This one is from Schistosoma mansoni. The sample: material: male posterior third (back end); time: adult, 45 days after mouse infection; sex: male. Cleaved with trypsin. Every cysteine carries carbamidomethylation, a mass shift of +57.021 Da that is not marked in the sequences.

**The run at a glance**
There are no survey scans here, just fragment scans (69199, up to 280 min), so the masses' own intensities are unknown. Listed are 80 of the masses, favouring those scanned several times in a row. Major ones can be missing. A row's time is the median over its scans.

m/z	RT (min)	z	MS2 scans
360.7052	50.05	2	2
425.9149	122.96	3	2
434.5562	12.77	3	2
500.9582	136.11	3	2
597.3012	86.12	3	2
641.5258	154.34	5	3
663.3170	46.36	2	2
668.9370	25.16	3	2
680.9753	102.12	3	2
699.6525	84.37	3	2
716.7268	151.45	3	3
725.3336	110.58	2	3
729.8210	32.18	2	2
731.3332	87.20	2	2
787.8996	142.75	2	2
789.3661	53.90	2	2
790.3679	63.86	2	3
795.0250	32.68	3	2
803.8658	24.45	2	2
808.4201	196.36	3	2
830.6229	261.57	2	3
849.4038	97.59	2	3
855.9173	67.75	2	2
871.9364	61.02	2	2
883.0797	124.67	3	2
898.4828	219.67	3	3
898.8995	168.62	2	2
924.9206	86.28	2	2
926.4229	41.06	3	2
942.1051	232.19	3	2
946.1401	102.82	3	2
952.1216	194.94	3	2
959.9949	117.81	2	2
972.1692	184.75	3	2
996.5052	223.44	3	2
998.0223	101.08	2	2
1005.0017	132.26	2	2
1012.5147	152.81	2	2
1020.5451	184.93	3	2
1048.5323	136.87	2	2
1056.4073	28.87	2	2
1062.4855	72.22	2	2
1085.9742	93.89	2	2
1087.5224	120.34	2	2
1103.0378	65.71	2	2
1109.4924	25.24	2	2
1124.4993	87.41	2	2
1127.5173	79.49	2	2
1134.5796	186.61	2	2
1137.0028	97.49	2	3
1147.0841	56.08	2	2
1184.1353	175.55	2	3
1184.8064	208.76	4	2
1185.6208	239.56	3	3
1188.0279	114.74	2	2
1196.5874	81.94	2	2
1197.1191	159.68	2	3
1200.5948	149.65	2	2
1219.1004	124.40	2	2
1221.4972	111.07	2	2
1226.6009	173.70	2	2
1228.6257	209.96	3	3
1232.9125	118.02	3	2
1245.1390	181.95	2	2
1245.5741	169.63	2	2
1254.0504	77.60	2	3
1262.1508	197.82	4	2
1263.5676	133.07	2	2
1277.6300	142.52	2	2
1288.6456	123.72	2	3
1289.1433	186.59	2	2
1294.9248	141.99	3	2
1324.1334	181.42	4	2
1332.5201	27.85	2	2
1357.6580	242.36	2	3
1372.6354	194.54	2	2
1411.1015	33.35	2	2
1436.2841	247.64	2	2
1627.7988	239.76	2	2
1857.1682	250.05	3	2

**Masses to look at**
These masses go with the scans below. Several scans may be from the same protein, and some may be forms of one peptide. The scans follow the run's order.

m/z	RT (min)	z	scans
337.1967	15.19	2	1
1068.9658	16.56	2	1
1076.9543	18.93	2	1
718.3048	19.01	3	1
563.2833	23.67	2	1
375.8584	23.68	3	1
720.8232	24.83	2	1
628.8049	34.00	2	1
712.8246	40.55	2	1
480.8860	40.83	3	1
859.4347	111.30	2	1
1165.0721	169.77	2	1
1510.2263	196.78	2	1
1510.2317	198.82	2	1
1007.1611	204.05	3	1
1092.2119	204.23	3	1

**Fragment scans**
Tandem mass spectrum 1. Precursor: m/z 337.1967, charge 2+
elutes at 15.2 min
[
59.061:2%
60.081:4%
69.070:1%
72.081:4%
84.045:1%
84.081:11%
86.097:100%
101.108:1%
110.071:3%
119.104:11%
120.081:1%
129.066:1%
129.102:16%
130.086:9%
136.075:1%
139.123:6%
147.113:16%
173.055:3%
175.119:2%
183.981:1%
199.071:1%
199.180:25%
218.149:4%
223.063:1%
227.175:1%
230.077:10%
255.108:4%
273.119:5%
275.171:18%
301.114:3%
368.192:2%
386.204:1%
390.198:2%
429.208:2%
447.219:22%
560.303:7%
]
Identified fragments:
y1 +K 147.113
y2 +A 218.149
y3 +G 275.171
y4 +D 390.198
y5 +G 447.219
y6 +I 560.303
b2 +LI 227.175
y1-H2O 129.102
y1-NH3 130.086
y5-H2O 429.208
a2 199.180
internal GA 129.066
internal GD 173.055
internal GDG 230.077
internal GDGA 301.114
imm K-NH3 84.081
imm L/I 86.097
imm K 101.108
Interpretation: LIGDGAK
Estimated probability: 99%
Source protein: Heat shock 70 kDa protein homolog (P08418)

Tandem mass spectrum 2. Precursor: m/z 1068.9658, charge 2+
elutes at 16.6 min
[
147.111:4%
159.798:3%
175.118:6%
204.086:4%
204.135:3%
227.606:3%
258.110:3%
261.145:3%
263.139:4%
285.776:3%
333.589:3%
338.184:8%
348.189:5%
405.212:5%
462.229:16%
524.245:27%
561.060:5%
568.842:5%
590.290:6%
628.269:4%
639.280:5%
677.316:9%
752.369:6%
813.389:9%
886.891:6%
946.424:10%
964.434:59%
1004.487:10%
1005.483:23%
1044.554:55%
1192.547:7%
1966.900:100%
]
Identified fragments:
y1 +K 147.111
y2 +G 204.135
y4 +GS 348.189
y5 +G 405.212
b2 +VY 263.139
b4 +QA 462.229
b9-CH4SO 813.389
Interpretation: VYQAGGM(+15.99)PGGMHEASDAGGGSGK
Estimated probability: 55%
Competing matches: VYQAGGMPGGM(+15.99)HEASDAGGGSGK (35%)
Source protein: a variant or close relative of Heat shock 70 kDa protein homolog (P08418)

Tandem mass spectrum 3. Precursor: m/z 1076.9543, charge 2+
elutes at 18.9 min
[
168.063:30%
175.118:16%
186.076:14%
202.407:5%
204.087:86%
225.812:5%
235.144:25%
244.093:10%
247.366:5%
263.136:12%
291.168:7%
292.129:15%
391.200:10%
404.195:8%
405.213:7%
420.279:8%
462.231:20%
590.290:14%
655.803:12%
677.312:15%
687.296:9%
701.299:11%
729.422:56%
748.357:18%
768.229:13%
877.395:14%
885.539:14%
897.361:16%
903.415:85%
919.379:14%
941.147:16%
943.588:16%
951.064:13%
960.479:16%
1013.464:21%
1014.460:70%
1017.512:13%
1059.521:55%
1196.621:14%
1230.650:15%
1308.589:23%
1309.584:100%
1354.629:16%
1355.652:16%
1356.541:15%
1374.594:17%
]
Identified fragments:
y3 +SGK 291.168
y5 +GG 405.213
b2 +VY 263.136
b3 +Q 391.200
b4 +A 462.231
b9 877.395
b14-NH3++ 701.299
a2 235.144
Interpretation: VYQAGGM(+15.99)PGGM(+15.99)HEASDAGGGSGK
Estimated probability: 90%
Source protein: a variant or close relative of Heat shock 70 kDa protein homolog (P08418)

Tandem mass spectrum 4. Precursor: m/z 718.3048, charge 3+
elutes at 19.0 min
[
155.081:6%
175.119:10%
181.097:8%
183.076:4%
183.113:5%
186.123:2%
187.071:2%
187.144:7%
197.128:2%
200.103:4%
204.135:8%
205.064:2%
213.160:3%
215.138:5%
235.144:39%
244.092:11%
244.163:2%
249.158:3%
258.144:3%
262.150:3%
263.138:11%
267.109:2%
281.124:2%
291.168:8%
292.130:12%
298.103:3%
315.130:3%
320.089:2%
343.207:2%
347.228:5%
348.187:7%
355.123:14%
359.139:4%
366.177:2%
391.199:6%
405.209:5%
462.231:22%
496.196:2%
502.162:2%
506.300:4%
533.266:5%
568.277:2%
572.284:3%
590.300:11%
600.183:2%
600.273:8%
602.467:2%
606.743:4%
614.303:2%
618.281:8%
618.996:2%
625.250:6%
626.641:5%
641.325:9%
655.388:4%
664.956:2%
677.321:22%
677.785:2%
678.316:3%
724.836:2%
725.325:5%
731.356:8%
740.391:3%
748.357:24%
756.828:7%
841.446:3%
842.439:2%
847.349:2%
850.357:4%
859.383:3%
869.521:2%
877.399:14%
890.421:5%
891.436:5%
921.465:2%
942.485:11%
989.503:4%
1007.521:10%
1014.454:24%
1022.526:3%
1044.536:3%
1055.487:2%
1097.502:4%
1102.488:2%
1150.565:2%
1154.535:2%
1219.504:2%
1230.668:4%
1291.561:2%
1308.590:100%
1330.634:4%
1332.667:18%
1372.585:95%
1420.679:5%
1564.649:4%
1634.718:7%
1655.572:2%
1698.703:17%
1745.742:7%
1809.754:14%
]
Same neutral mass as scan 3, at another charge and at about the same time. The peaks in common include that scan's b2, b3, b4, b9, y3 and y5.
Identified fragments:
y2 +GK 204.135
y3 +S 291.168
y4 +G 348.187
y5 +G 405.209
y7 +AG 533.266
y13 1219.504
b2 +VY 263.138
b3 +Q 391.199
b4 +A 462.231
b9 877.399
y2-H2O 186.123
y20-CH4SO 1698.703
b9-H2O 859.383
a2 235.144
Interpretation: VYQAGGM(+15.99)PGGM(+15.99)HEASDAGGGSGK
Estimated probability: 90%
Source protein: a variant or close relative of Heat shock 70 kDa protein homolog (P08418)

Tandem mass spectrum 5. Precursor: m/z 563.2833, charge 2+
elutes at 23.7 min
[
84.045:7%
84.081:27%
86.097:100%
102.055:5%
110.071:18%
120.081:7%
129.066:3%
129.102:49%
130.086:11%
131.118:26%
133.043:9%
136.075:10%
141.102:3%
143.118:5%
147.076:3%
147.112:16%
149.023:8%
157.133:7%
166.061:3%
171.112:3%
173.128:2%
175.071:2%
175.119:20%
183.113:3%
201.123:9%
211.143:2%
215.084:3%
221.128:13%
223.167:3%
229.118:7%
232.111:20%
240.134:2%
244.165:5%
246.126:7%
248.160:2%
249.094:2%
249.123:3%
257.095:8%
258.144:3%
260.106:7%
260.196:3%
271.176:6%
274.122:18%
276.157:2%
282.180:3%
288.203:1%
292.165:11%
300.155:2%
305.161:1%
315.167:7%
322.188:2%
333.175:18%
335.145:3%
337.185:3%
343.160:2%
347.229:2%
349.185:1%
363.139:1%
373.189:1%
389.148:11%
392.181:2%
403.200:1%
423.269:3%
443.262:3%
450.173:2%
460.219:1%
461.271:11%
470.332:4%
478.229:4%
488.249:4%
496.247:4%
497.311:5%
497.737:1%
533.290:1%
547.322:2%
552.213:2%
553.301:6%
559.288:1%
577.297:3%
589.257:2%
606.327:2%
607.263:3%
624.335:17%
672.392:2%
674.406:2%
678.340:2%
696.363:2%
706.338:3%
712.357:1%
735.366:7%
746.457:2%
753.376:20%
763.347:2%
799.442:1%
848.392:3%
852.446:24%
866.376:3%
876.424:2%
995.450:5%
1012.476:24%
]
Identified fragments:
y1 +K 147.112
y2 +E 276.157
y3 +G 333.175
y4 +K 461.271
y5 +Y 624.335
y6 +E 753.376
y7 +V 852.446
y8 +C 1012.476
b2 +IC 274.122
b3 +V 373.189
y1-H2O 129.102
y1-NH3 130.086
y2-H2O 258.144
y3-H2O 315.167
y4-H2O 443.262
y5-H2O 606.327
y6-H2O 735.366
y8-NH3 995.450
y8-H2O++ 497.737
a2 246.126
internal VE-CO 201.123
internal VE 229.118
internal CV-CO 232.111
internal CV 260.106
internal YK 292.165
internal YKG 349.185
internal CVE 389.148
internal VEY 392.181
internal EYKG 478.229
internal CVEY 552.213
imm E-H2O 84.045
imm K-NH3 84.081
imm L/I 86.097
imm E 102.055
imm C(cam) 133.043
imm Y 136.075
Interpretation: ICVEYKGEK
Estimated probability: 99%
Source protein: Heat shock 70 kDa protein homolog (P08418)

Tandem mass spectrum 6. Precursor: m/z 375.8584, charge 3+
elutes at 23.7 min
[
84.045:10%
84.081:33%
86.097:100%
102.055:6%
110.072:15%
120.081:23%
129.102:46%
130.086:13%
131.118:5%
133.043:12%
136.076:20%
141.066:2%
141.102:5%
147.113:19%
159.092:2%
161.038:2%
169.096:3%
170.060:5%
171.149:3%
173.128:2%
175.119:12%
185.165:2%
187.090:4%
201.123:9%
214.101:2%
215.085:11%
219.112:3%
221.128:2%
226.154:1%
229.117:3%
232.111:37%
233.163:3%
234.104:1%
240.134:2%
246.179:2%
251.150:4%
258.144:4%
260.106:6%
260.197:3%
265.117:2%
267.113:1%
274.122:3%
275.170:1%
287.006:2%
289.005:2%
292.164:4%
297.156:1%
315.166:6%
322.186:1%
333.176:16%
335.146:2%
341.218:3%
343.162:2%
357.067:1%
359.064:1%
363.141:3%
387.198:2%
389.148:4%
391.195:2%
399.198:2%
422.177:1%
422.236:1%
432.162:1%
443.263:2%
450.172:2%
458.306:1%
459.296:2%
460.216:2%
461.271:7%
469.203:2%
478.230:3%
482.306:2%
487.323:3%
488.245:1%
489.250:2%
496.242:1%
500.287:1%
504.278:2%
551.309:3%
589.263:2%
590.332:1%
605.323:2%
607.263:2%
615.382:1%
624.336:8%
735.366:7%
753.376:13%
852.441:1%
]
Same neutral mass as scan 5, at another charge and at about the same time. The peaks in common include that scan's b2, y1, y3, y4, y5, y6 and y7.
Identified fragments:
y1 +K 147.113
y3 +GE 333.176
y4 +K 461.271
y5 +Y 624.336
y6 +E 753.376
y7 +V 852.441
b2 +IC 274.122
y1-H2O 129.102
y1-NH3 130.086
y2-H2O 258.144
y3-H2O 315.166
y4-H2O 443.263
y6-H2O 735.366
internal CVE 389.148
internal EYKG 478.230
imm E-H2O 84.045
imm K-NH3 84.081
imm L/I 86.097
imm E 102.055
imm C(cam) 133.043
imm Y 136.076
Interpretation: ICVEYKGEK
Estimated probability: 99%
Source protein: Heat shock 70 kDa protein homolog (P08418)

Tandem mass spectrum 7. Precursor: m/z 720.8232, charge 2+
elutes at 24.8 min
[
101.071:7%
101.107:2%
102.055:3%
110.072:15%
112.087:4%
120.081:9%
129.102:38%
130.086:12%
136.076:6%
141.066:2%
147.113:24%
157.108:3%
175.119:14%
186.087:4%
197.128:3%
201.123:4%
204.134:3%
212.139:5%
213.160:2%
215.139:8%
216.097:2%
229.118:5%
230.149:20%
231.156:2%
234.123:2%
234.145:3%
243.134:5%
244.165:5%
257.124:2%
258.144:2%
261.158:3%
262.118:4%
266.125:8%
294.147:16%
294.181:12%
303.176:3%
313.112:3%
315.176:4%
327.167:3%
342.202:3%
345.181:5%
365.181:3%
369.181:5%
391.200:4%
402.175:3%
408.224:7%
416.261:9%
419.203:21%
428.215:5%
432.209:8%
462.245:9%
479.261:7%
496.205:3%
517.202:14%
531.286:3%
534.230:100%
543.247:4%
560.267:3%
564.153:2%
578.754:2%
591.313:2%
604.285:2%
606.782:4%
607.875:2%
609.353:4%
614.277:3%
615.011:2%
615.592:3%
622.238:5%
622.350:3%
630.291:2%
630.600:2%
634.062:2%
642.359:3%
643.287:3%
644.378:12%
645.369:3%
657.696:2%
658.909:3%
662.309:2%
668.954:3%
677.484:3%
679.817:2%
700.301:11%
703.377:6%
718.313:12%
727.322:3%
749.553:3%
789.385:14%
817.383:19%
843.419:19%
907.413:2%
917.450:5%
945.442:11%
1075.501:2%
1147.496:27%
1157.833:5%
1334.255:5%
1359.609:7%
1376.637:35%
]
Identified fragments:
y1 +K 147.113
y2 +M(+15.99) 294.147
y4 +SD 496.205
y8 907.413
b3 +RFD 419.203
b4 +D 534.230
b6 +PS 718.313
b7 +V 817.383
b8 +Q 945.442
b10 +SD 1147.496
y1-H2O 129.102
y1-NH3 130.086
y2-CH4SO 230.149
y4-CH4SO 432.209
y5-CH4SO 560.267
y8-CH4SO 843.419
b3-NH3 402.175
b4-NH3 517.202
b6-H2O 700.301
a7 789.385
a8 917.450
internal PSVQSD 614.277
imm Q 101.071
imm K 101.107
imm R-NH3 112.087
imm F 120.081
Interpretation: RFDDPSVQSDM(+15.99)K
Estimated probability: 99%
Source protein: Heat shock 70 kDa protein homolog (P08418)

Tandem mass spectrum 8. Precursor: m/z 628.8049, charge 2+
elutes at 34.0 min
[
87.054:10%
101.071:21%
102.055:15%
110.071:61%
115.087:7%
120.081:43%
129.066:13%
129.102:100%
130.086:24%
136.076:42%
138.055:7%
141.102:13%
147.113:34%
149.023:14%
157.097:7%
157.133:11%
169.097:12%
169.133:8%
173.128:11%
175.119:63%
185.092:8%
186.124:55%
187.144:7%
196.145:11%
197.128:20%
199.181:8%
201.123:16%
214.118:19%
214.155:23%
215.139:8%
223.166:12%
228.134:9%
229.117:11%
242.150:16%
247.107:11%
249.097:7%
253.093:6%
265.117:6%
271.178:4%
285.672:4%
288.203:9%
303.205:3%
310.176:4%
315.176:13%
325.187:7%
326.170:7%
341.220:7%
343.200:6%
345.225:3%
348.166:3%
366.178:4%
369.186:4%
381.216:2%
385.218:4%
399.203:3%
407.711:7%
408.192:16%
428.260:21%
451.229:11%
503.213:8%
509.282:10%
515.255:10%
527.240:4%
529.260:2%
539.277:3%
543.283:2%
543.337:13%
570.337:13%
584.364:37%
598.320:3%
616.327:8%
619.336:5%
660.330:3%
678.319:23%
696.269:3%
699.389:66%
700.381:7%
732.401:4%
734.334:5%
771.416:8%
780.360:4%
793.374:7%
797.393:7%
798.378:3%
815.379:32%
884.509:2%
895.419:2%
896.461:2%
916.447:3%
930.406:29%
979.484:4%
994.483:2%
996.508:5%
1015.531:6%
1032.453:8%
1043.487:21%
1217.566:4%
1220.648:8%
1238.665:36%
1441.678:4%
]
Identified fragments:
y1 +R 175.119
y4 +ENP 515.255
y5 +Y 678.319
y6 +H 815.379
y6++ 408.192
y7 +D 930.406
y8 +I 1043.487
b2 +NV 214.118
y3-NH3 369.186
b3-NH3 310.176
a1 87.054
a2 186.124
internal IDH 366.178
imm E 102.055
imm H 110.071
imm Y 136.076
Interpretation: NVIDHYENPR
Estimated probability: 99%
Source protein: Putative nitrogen fixation protein nifu (G4VTX8)

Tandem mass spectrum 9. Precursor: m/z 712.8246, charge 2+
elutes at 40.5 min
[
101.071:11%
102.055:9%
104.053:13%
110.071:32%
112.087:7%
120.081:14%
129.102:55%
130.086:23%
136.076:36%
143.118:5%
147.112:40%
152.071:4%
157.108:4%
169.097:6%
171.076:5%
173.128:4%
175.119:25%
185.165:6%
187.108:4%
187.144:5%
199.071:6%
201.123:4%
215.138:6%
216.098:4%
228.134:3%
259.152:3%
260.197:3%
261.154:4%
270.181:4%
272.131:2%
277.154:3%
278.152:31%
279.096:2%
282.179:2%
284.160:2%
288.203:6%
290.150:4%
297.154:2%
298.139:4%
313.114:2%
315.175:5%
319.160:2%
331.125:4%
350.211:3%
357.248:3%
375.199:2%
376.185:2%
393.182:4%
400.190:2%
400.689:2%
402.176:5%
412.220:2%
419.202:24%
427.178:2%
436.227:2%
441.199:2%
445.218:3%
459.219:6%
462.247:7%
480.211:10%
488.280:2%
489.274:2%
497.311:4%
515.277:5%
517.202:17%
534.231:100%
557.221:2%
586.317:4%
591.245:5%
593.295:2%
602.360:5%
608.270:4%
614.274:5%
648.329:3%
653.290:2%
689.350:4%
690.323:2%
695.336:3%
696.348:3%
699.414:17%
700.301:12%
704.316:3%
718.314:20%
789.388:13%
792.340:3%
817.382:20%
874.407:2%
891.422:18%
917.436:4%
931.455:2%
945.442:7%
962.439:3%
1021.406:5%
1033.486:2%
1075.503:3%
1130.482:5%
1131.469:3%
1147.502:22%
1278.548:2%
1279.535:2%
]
Relative to scan 7, the neutral mass is about 16.00 Da lighter. Recurring here: scan 7's b3, b4, b6, b7, b8, b10 and y1. Moved by the same mass: scan 7's y2 to 278.152, y4 to 480.211, y8 to 891.422.
Identified fragments:
y1 +K 147.112
y2 +M 278.152
y3 +D 393.182
y4 +S 480.211
y5 +Q 608.270
y8 +PSV 891.422
b3 +RFD 419.202
b4 +D 534.231
b6 +PS 718.314
b7 +V 817.382
b8 +Q 945.442
b10 +SD 1147.502
b11 +M 1278.548
y1-H2O 129.102
y1-NH3 130.086
y5-NH3 591.245
b3-NH3 402.176
b4-NH3 517.202
b6-H2O 700.301
b7-H2O++ 400.190
b10-NH3 1130.482
a6 690.323
a7 789.388
precursor-NH3++ 704.316
internal SV-H2O 169.097
internal SV 187.108
internal QS 216.098
internal VQ 228.134
internal PSV 284.160
internal QSD-H2O 313.114
internal QSD 331.125
internal PSVQ 412.220
internal PSVQSD 614.274
imm Q 101.071
imm M 104.053
imm R-NH3 112.087
imm F 120.081
Interpretation: RFDDPSVQSDMK
Estimated probability: 99%
Source protein: Heat shock 70 kDa protein homolog (P08418)

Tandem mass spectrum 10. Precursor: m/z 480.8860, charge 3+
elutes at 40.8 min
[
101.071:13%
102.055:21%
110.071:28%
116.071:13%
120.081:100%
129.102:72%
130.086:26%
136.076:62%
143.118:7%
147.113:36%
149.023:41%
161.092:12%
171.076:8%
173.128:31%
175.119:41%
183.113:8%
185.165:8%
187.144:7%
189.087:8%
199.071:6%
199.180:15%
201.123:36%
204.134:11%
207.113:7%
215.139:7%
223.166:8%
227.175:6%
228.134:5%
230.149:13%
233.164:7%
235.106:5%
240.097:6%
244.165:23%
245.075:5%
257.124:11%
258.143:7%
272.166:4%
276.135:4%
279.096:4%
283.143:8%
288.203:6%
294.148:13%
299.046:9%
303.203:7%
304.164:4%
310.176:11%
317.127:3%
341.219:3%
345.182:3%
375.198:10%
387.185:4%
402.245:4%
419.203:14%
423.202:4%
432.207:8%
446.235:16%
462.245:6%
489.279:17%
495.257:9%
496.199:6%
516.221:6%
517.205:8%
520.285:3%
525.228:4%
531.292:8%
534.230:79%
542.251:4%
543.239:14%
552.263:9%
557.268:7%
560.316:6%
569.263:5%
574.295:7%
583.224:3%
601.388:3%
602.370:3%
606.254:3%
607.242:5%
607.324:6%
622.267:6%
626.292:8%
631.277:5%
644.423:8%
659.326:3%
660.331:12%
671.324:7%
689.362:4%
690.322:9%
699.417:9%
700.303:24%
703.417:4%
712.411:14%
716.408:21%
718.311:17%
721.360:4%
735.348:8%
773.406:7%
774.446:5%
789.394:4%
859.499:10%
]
The same neutral mass as scan 7, in a different charge state, but 16 min later. Shared peaks include that scan's b3, b4, b6, y1 and y2.
Identified fragments:
y1 +K 147.113
y2 +M(+15.99) 294.148
b3 +RFD 419.203
b4 +D 534.230
b5 +P 631.277
b6 +S 718.311
y1-H2O 129.102
y1-NH3 130.086
y2-CH4SO 230.149
y2-H2O 276.135
y4-CH4SO 432.207
y5-H2O 606.254
y5-NH3 607.242
b4-H2O 516.221
b4-NH3 517.205
b6-H2O 700.303
a6 690.322
imm Q 101.071
imm F 120.081
Interpretation: RFDDPSVQSDM(+15.99)K
Estimated probability: 99%
Source protein: Heat shock 70 kDa protein homolog (P08418)

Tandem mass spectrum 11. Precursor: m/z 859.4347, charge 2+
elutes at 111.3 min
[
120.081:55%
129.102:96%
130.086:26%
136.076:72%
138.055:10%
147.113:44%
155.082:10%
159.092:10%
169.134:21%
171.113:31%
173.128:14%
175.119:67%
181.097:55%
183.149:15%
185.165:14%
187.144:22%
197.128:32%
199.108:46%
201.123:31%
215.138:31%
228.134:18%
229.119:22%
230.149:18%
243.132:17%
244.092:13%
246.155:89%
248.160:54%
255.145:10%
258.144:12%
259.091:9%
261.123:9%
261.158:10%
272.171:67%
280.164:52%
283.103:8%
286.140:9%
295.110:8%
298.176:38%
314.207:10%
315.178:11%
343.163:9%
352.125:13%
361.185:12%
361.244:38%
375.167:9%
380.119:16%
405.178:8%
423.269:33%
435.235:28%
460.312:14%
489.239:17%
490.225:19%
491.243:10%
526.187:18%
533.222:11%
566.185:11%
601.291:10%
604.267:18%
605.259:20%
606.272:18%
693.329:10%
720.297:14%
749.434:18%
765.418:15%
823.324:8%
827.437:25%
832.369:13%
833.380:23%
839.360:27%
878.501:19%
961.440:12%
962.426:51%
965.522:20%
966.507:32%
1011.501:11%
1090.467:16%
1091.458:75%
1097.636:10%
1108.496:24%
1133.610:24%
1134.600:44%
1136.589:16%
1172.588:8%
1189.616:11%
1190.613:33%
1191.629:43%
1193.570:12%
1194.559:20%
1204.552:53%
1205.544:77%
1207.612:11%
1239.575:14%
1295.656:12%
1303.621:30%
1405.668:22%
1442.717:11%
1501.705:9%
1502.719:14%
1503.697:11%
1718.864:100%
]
Identified fragments:
y1 +K 147.113
y2 +T 248.160
y3 +L 361.244
y4 +V 460.312
y7 +SSM 765.418
y8 +I 878.501
y10 +EE 1136.589
y11 +A 1207.612
b7 839.360
y1-H2O 129.102
y1-NH3 130.086
y2-H2O 230.149
y11-H2O 1189.616
b10-H2O 1108.496
imm F 120.081
y11-H2O 13C 1190.613
Interpretation: KM(+15.99)FSAEEISSMVLTK selected as M+1
Estimated probability: 99%
Source protein: Heat shock 70 kDa protein homolog (P08418)

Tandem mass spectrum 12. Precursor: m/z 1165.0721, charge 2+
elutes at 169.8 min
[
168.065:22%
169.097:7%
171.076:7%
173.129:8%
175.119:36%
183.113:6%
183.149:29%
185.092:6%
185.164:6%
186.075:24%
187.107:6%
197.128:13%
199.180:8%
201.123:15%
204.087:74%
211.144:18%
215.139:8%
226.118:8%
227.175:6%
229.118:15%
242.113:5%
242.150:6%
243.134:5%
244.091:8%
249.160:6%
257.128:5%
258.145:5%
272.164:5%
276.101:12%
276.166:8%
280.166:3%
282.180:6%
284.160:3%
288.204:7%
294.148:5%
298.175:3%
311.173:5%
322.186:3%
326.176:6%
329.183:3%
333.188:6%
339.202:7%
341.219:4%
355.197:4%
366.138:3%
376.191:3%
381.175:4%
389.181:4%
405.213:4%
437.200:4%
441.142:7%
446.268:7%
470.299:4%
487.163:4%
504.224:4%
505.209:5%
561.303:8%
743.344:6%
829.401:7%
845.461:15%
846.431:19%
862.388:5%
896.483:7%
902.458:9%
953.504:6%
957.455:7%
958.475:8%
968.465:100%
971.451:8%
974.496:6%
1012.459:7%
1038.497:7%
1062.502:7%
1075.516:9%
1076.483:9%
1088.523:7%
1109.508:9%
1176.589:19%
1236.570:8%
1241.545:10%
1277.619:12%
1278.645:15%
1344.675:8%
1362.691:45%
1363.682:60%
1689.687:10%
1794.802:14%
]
Identified fragments: nothing assigned
Interpretation: none found

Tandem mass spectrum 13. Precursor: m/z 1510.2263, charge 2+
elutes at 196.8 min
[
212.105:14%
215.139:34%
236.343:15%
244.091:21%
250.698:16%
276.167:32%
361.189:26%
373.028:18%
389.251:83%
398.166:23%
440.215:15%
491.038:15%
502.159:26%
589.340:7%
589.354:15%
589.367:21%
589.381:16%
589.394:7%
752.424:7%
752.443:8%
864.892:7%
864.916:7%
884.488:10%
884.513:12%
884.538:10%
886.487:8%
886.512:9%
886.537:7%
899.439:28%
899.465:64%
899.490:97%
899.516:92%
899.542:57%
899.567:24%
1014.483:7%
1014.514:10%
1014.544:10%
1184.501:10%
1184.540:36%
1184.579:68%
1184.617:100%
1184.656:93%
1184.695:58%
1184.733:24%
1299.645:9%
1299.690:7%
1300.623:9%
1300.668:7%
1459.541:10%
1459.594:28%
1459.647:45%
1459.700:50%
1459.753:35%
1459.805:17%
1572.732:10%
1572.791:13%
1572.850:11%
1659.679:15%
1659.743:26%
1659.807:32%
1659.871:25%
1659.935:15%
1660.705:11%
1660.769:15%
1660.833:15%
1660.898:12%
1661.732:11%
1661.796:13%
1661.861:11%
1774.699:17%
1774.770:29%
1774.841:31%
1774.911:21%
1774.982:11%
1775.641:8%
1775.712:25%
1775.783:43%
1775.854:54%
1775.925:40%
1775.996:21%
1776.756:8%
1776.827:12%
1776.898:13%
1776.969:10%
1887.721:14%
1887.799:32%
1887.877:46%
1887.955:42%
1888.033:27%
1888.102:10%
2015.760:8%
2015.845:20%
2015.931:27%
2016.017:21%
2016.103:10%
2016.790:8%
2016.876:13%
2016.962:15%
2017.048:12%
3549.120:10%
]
Identified fragments:
y2 +TR 276.167
y3 +I 389.251
y5 +TV 589.367
y6 +Y 752.424
y7 +F 899.490
y8 +D 1014.514
y10 +GI 1184.617
y11 +D 1299.645
y12 +C 1459.700
y13 +L 1572.791
y14 +S 1659.807
y15 +D 1774.841
y17 +EI 2016.962
b2 +TL 215.139
Interpretation: TLSSSAQTNLEIDSLCDGIDFYTVITR
Estimated probability: 99%
Source protein: a variant or close relative of Heat shock 70 kDa protein homolog (P08418)

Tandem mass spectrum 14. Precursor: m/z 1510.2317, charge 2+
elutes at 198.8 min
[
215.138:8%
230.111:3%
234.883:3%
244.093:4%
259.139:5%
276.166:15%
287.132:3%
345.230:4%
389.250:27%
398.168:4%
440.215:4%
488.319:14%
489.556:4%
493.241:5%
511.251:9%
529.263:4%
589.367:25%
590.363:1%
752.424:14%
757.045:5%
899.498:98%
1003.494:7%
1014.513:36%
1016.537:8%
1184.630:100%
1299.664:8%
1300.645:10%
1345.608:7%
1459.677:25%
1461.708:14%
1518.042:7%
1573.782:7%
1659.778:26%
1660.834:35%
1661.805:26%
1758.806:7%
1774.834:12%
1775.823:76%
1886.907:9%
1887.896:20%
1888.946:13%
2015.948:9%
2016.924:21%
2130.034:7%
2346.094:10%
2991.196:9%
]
The same precursor as scan 13, but 2 min later. The peaks in common include that scan's y7, y8, y10, y11, y12, y14, y15 and y17.
Identified fragments:
y2 +TR 276.166
y3 +I 389.250
y4 +V 488.319
y5 +T 589.367
y6 +Y 752.424
y7 +F 899.498
y8 +D 1014.513
y10 +GI 1184.630
y11 +D 1299.664
y12 +C 1459.677
y14 +SL 1659.778
y15 +D 1774.834
y16 +I 1887.896
y17 +E 2016.924
y18 +L 2130.034
b2 +TL 215.138
b10 1003.494
y2-NH3 259.139
b6-H2O 529.263
internal QT 230.111
internal SAQ 287.132
internal FYTV 511.251
Interpretation: TLSSSAQTNLEIDSLCDGIDFYTVITR
Estimated probability: 99%
Source protein: a variant or close relative of Heat shock 70 kDa protein homolog (P08418)

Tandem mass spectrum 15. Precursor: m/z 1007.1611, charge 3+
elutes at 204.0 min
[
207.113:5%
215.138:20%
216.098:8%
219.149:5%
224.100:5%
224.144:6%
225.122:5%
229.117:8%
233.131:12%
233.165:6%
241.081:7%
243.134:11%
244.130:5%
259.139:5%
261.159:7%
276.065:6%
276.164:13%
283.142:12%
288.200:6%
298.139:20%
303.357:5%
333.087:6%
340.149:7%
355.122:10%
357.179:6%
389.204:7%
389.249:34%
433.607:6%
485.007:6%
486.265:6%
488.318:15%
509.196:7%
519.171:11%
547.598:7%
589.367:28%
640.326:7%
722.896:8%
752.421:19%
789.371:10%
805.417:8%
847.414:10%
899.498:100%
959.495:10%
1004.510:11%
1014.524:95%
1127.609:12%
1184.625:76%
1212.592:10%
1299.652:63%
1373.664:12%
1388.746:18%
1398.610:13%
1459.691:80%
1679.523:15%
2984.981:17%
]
The same neutral mass as scan 14, in a different charge state, but 5 min later. The peaks in common include that scan's y4, y5, y6, y7, y8, y10, y11 and y12.
Identified fragments:
y2 +TR 276.164
y3 +I 389.249
y4 +V 488.318
y5 +T 589.367
y6 +Y 752.421
y7 +F 899.498
y8 +D 1014.524
y9 +I 1127.609
y10 +G 1184.625
y11 +D 1299.652
y12 +C 1459.691
b2 +TL 215.138
b4 +SS 389.204
y2-NH3 259.139
internal TN 216.098
internal LE-H2O 225.122
internal ID 229.117
internal LE 243.134
internal CD 276.065
internal CDG 333.087
internal NLE 357.179
Interpretation: TLSSSAQTNLEIDSLCDGIDFYTVITR
Estimated probability: 99%
Source protein: a variant or close relative of Heat shock 70 kDa protein homolog (P08418)

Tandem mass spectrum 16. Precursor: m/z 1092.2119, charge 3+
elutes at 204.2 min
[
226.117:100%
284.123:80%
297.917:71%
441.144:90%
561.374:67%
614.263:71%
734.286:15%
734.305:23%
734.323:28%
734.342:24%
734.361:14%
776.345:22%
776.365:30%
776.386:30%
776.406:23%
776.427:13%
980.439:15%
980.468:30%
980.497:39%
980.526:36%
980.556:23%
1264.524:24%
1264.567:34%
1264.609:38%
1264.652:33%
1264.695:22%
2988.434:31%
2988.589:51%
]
Identified fragments: nothing assigned
Interpretation: not identified

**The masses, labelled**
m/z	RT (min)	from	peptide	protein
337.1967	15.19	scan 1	LIGDGAK	Heat shock 70 kDa protein homolog (P08418)
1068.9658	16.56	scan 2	VYQAGGM(+15.99)PGGMHEASDAGGGSGK (site uncertain)	a variant or close relative of Heat shock 70 kDa protein homolog (P08418)
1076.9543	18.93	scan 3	VYQAGGM(+15.99)PGGM(+15.99)HEASDAGGGSGK	a variant or close relative of Heat shock 70 kDa protein homolog (P08418)
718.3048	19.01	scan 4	VYQAGGM(+15.99)PGGM(+15.99)HEASDAGGGSGK	a variant or close relative of Heat shock 70 kDa protein homolog (P08418)
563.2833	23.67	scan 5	ICVEYKGEK	Heat shock 70 kDa protein homolog (P08418)
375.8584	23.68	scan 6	ICVEYKGEK	Heat shock 70 kDa protein homolog (P08418)
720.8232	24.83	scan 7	RFDDPSVQSDM(+15.99)K	Heat shock 70 kDa protein homolog (P08418)
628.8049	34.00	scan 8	NVIDHYENPR	Putative nitrogen fixation protein nifu (G4VTX8)
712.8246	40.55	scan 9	RFDDPSVQSDMK	Heat shock 70 kDa protein homolog (P08418)
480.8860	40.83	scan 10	RFDDPSVQSDM(+15.99)K	Heat shock 70 kDa protein homolog (P08418)
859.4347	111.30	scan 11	KM(+15.99)FSAEEISSMVLTK selected as M+1	Heat shock 70 kDa protein homolog (P08418)
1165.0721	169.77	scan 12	unlabelled	-
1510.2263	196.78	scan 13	TLSSSAQTNLEIDSLCDGIDFYTVITR	a variant or close relative of Heat shock 70 kDa protein homolog (P08418)
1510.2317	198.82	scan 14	TLSSSAQTNLEIDSLCDGIDFYTVITR	a variant or close relative of Heat shock 70 kDa protein homolog (P08418)
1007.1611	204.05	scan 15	TLSSSAQTNLEIDSLCDGIDFYTVITR	a variant or close relative of Heat shock 70 kDa protein homolog (P08418)
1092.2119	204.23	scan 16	unlabelled	-

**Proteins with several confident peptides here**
- Scans 1, 2, 3, 4, 5, 6, 7, 9, 10, 11, 13, 14 and 15: 6 peptides of Heat shock 70 kDa protein homolog (P08418) or of its close relatives.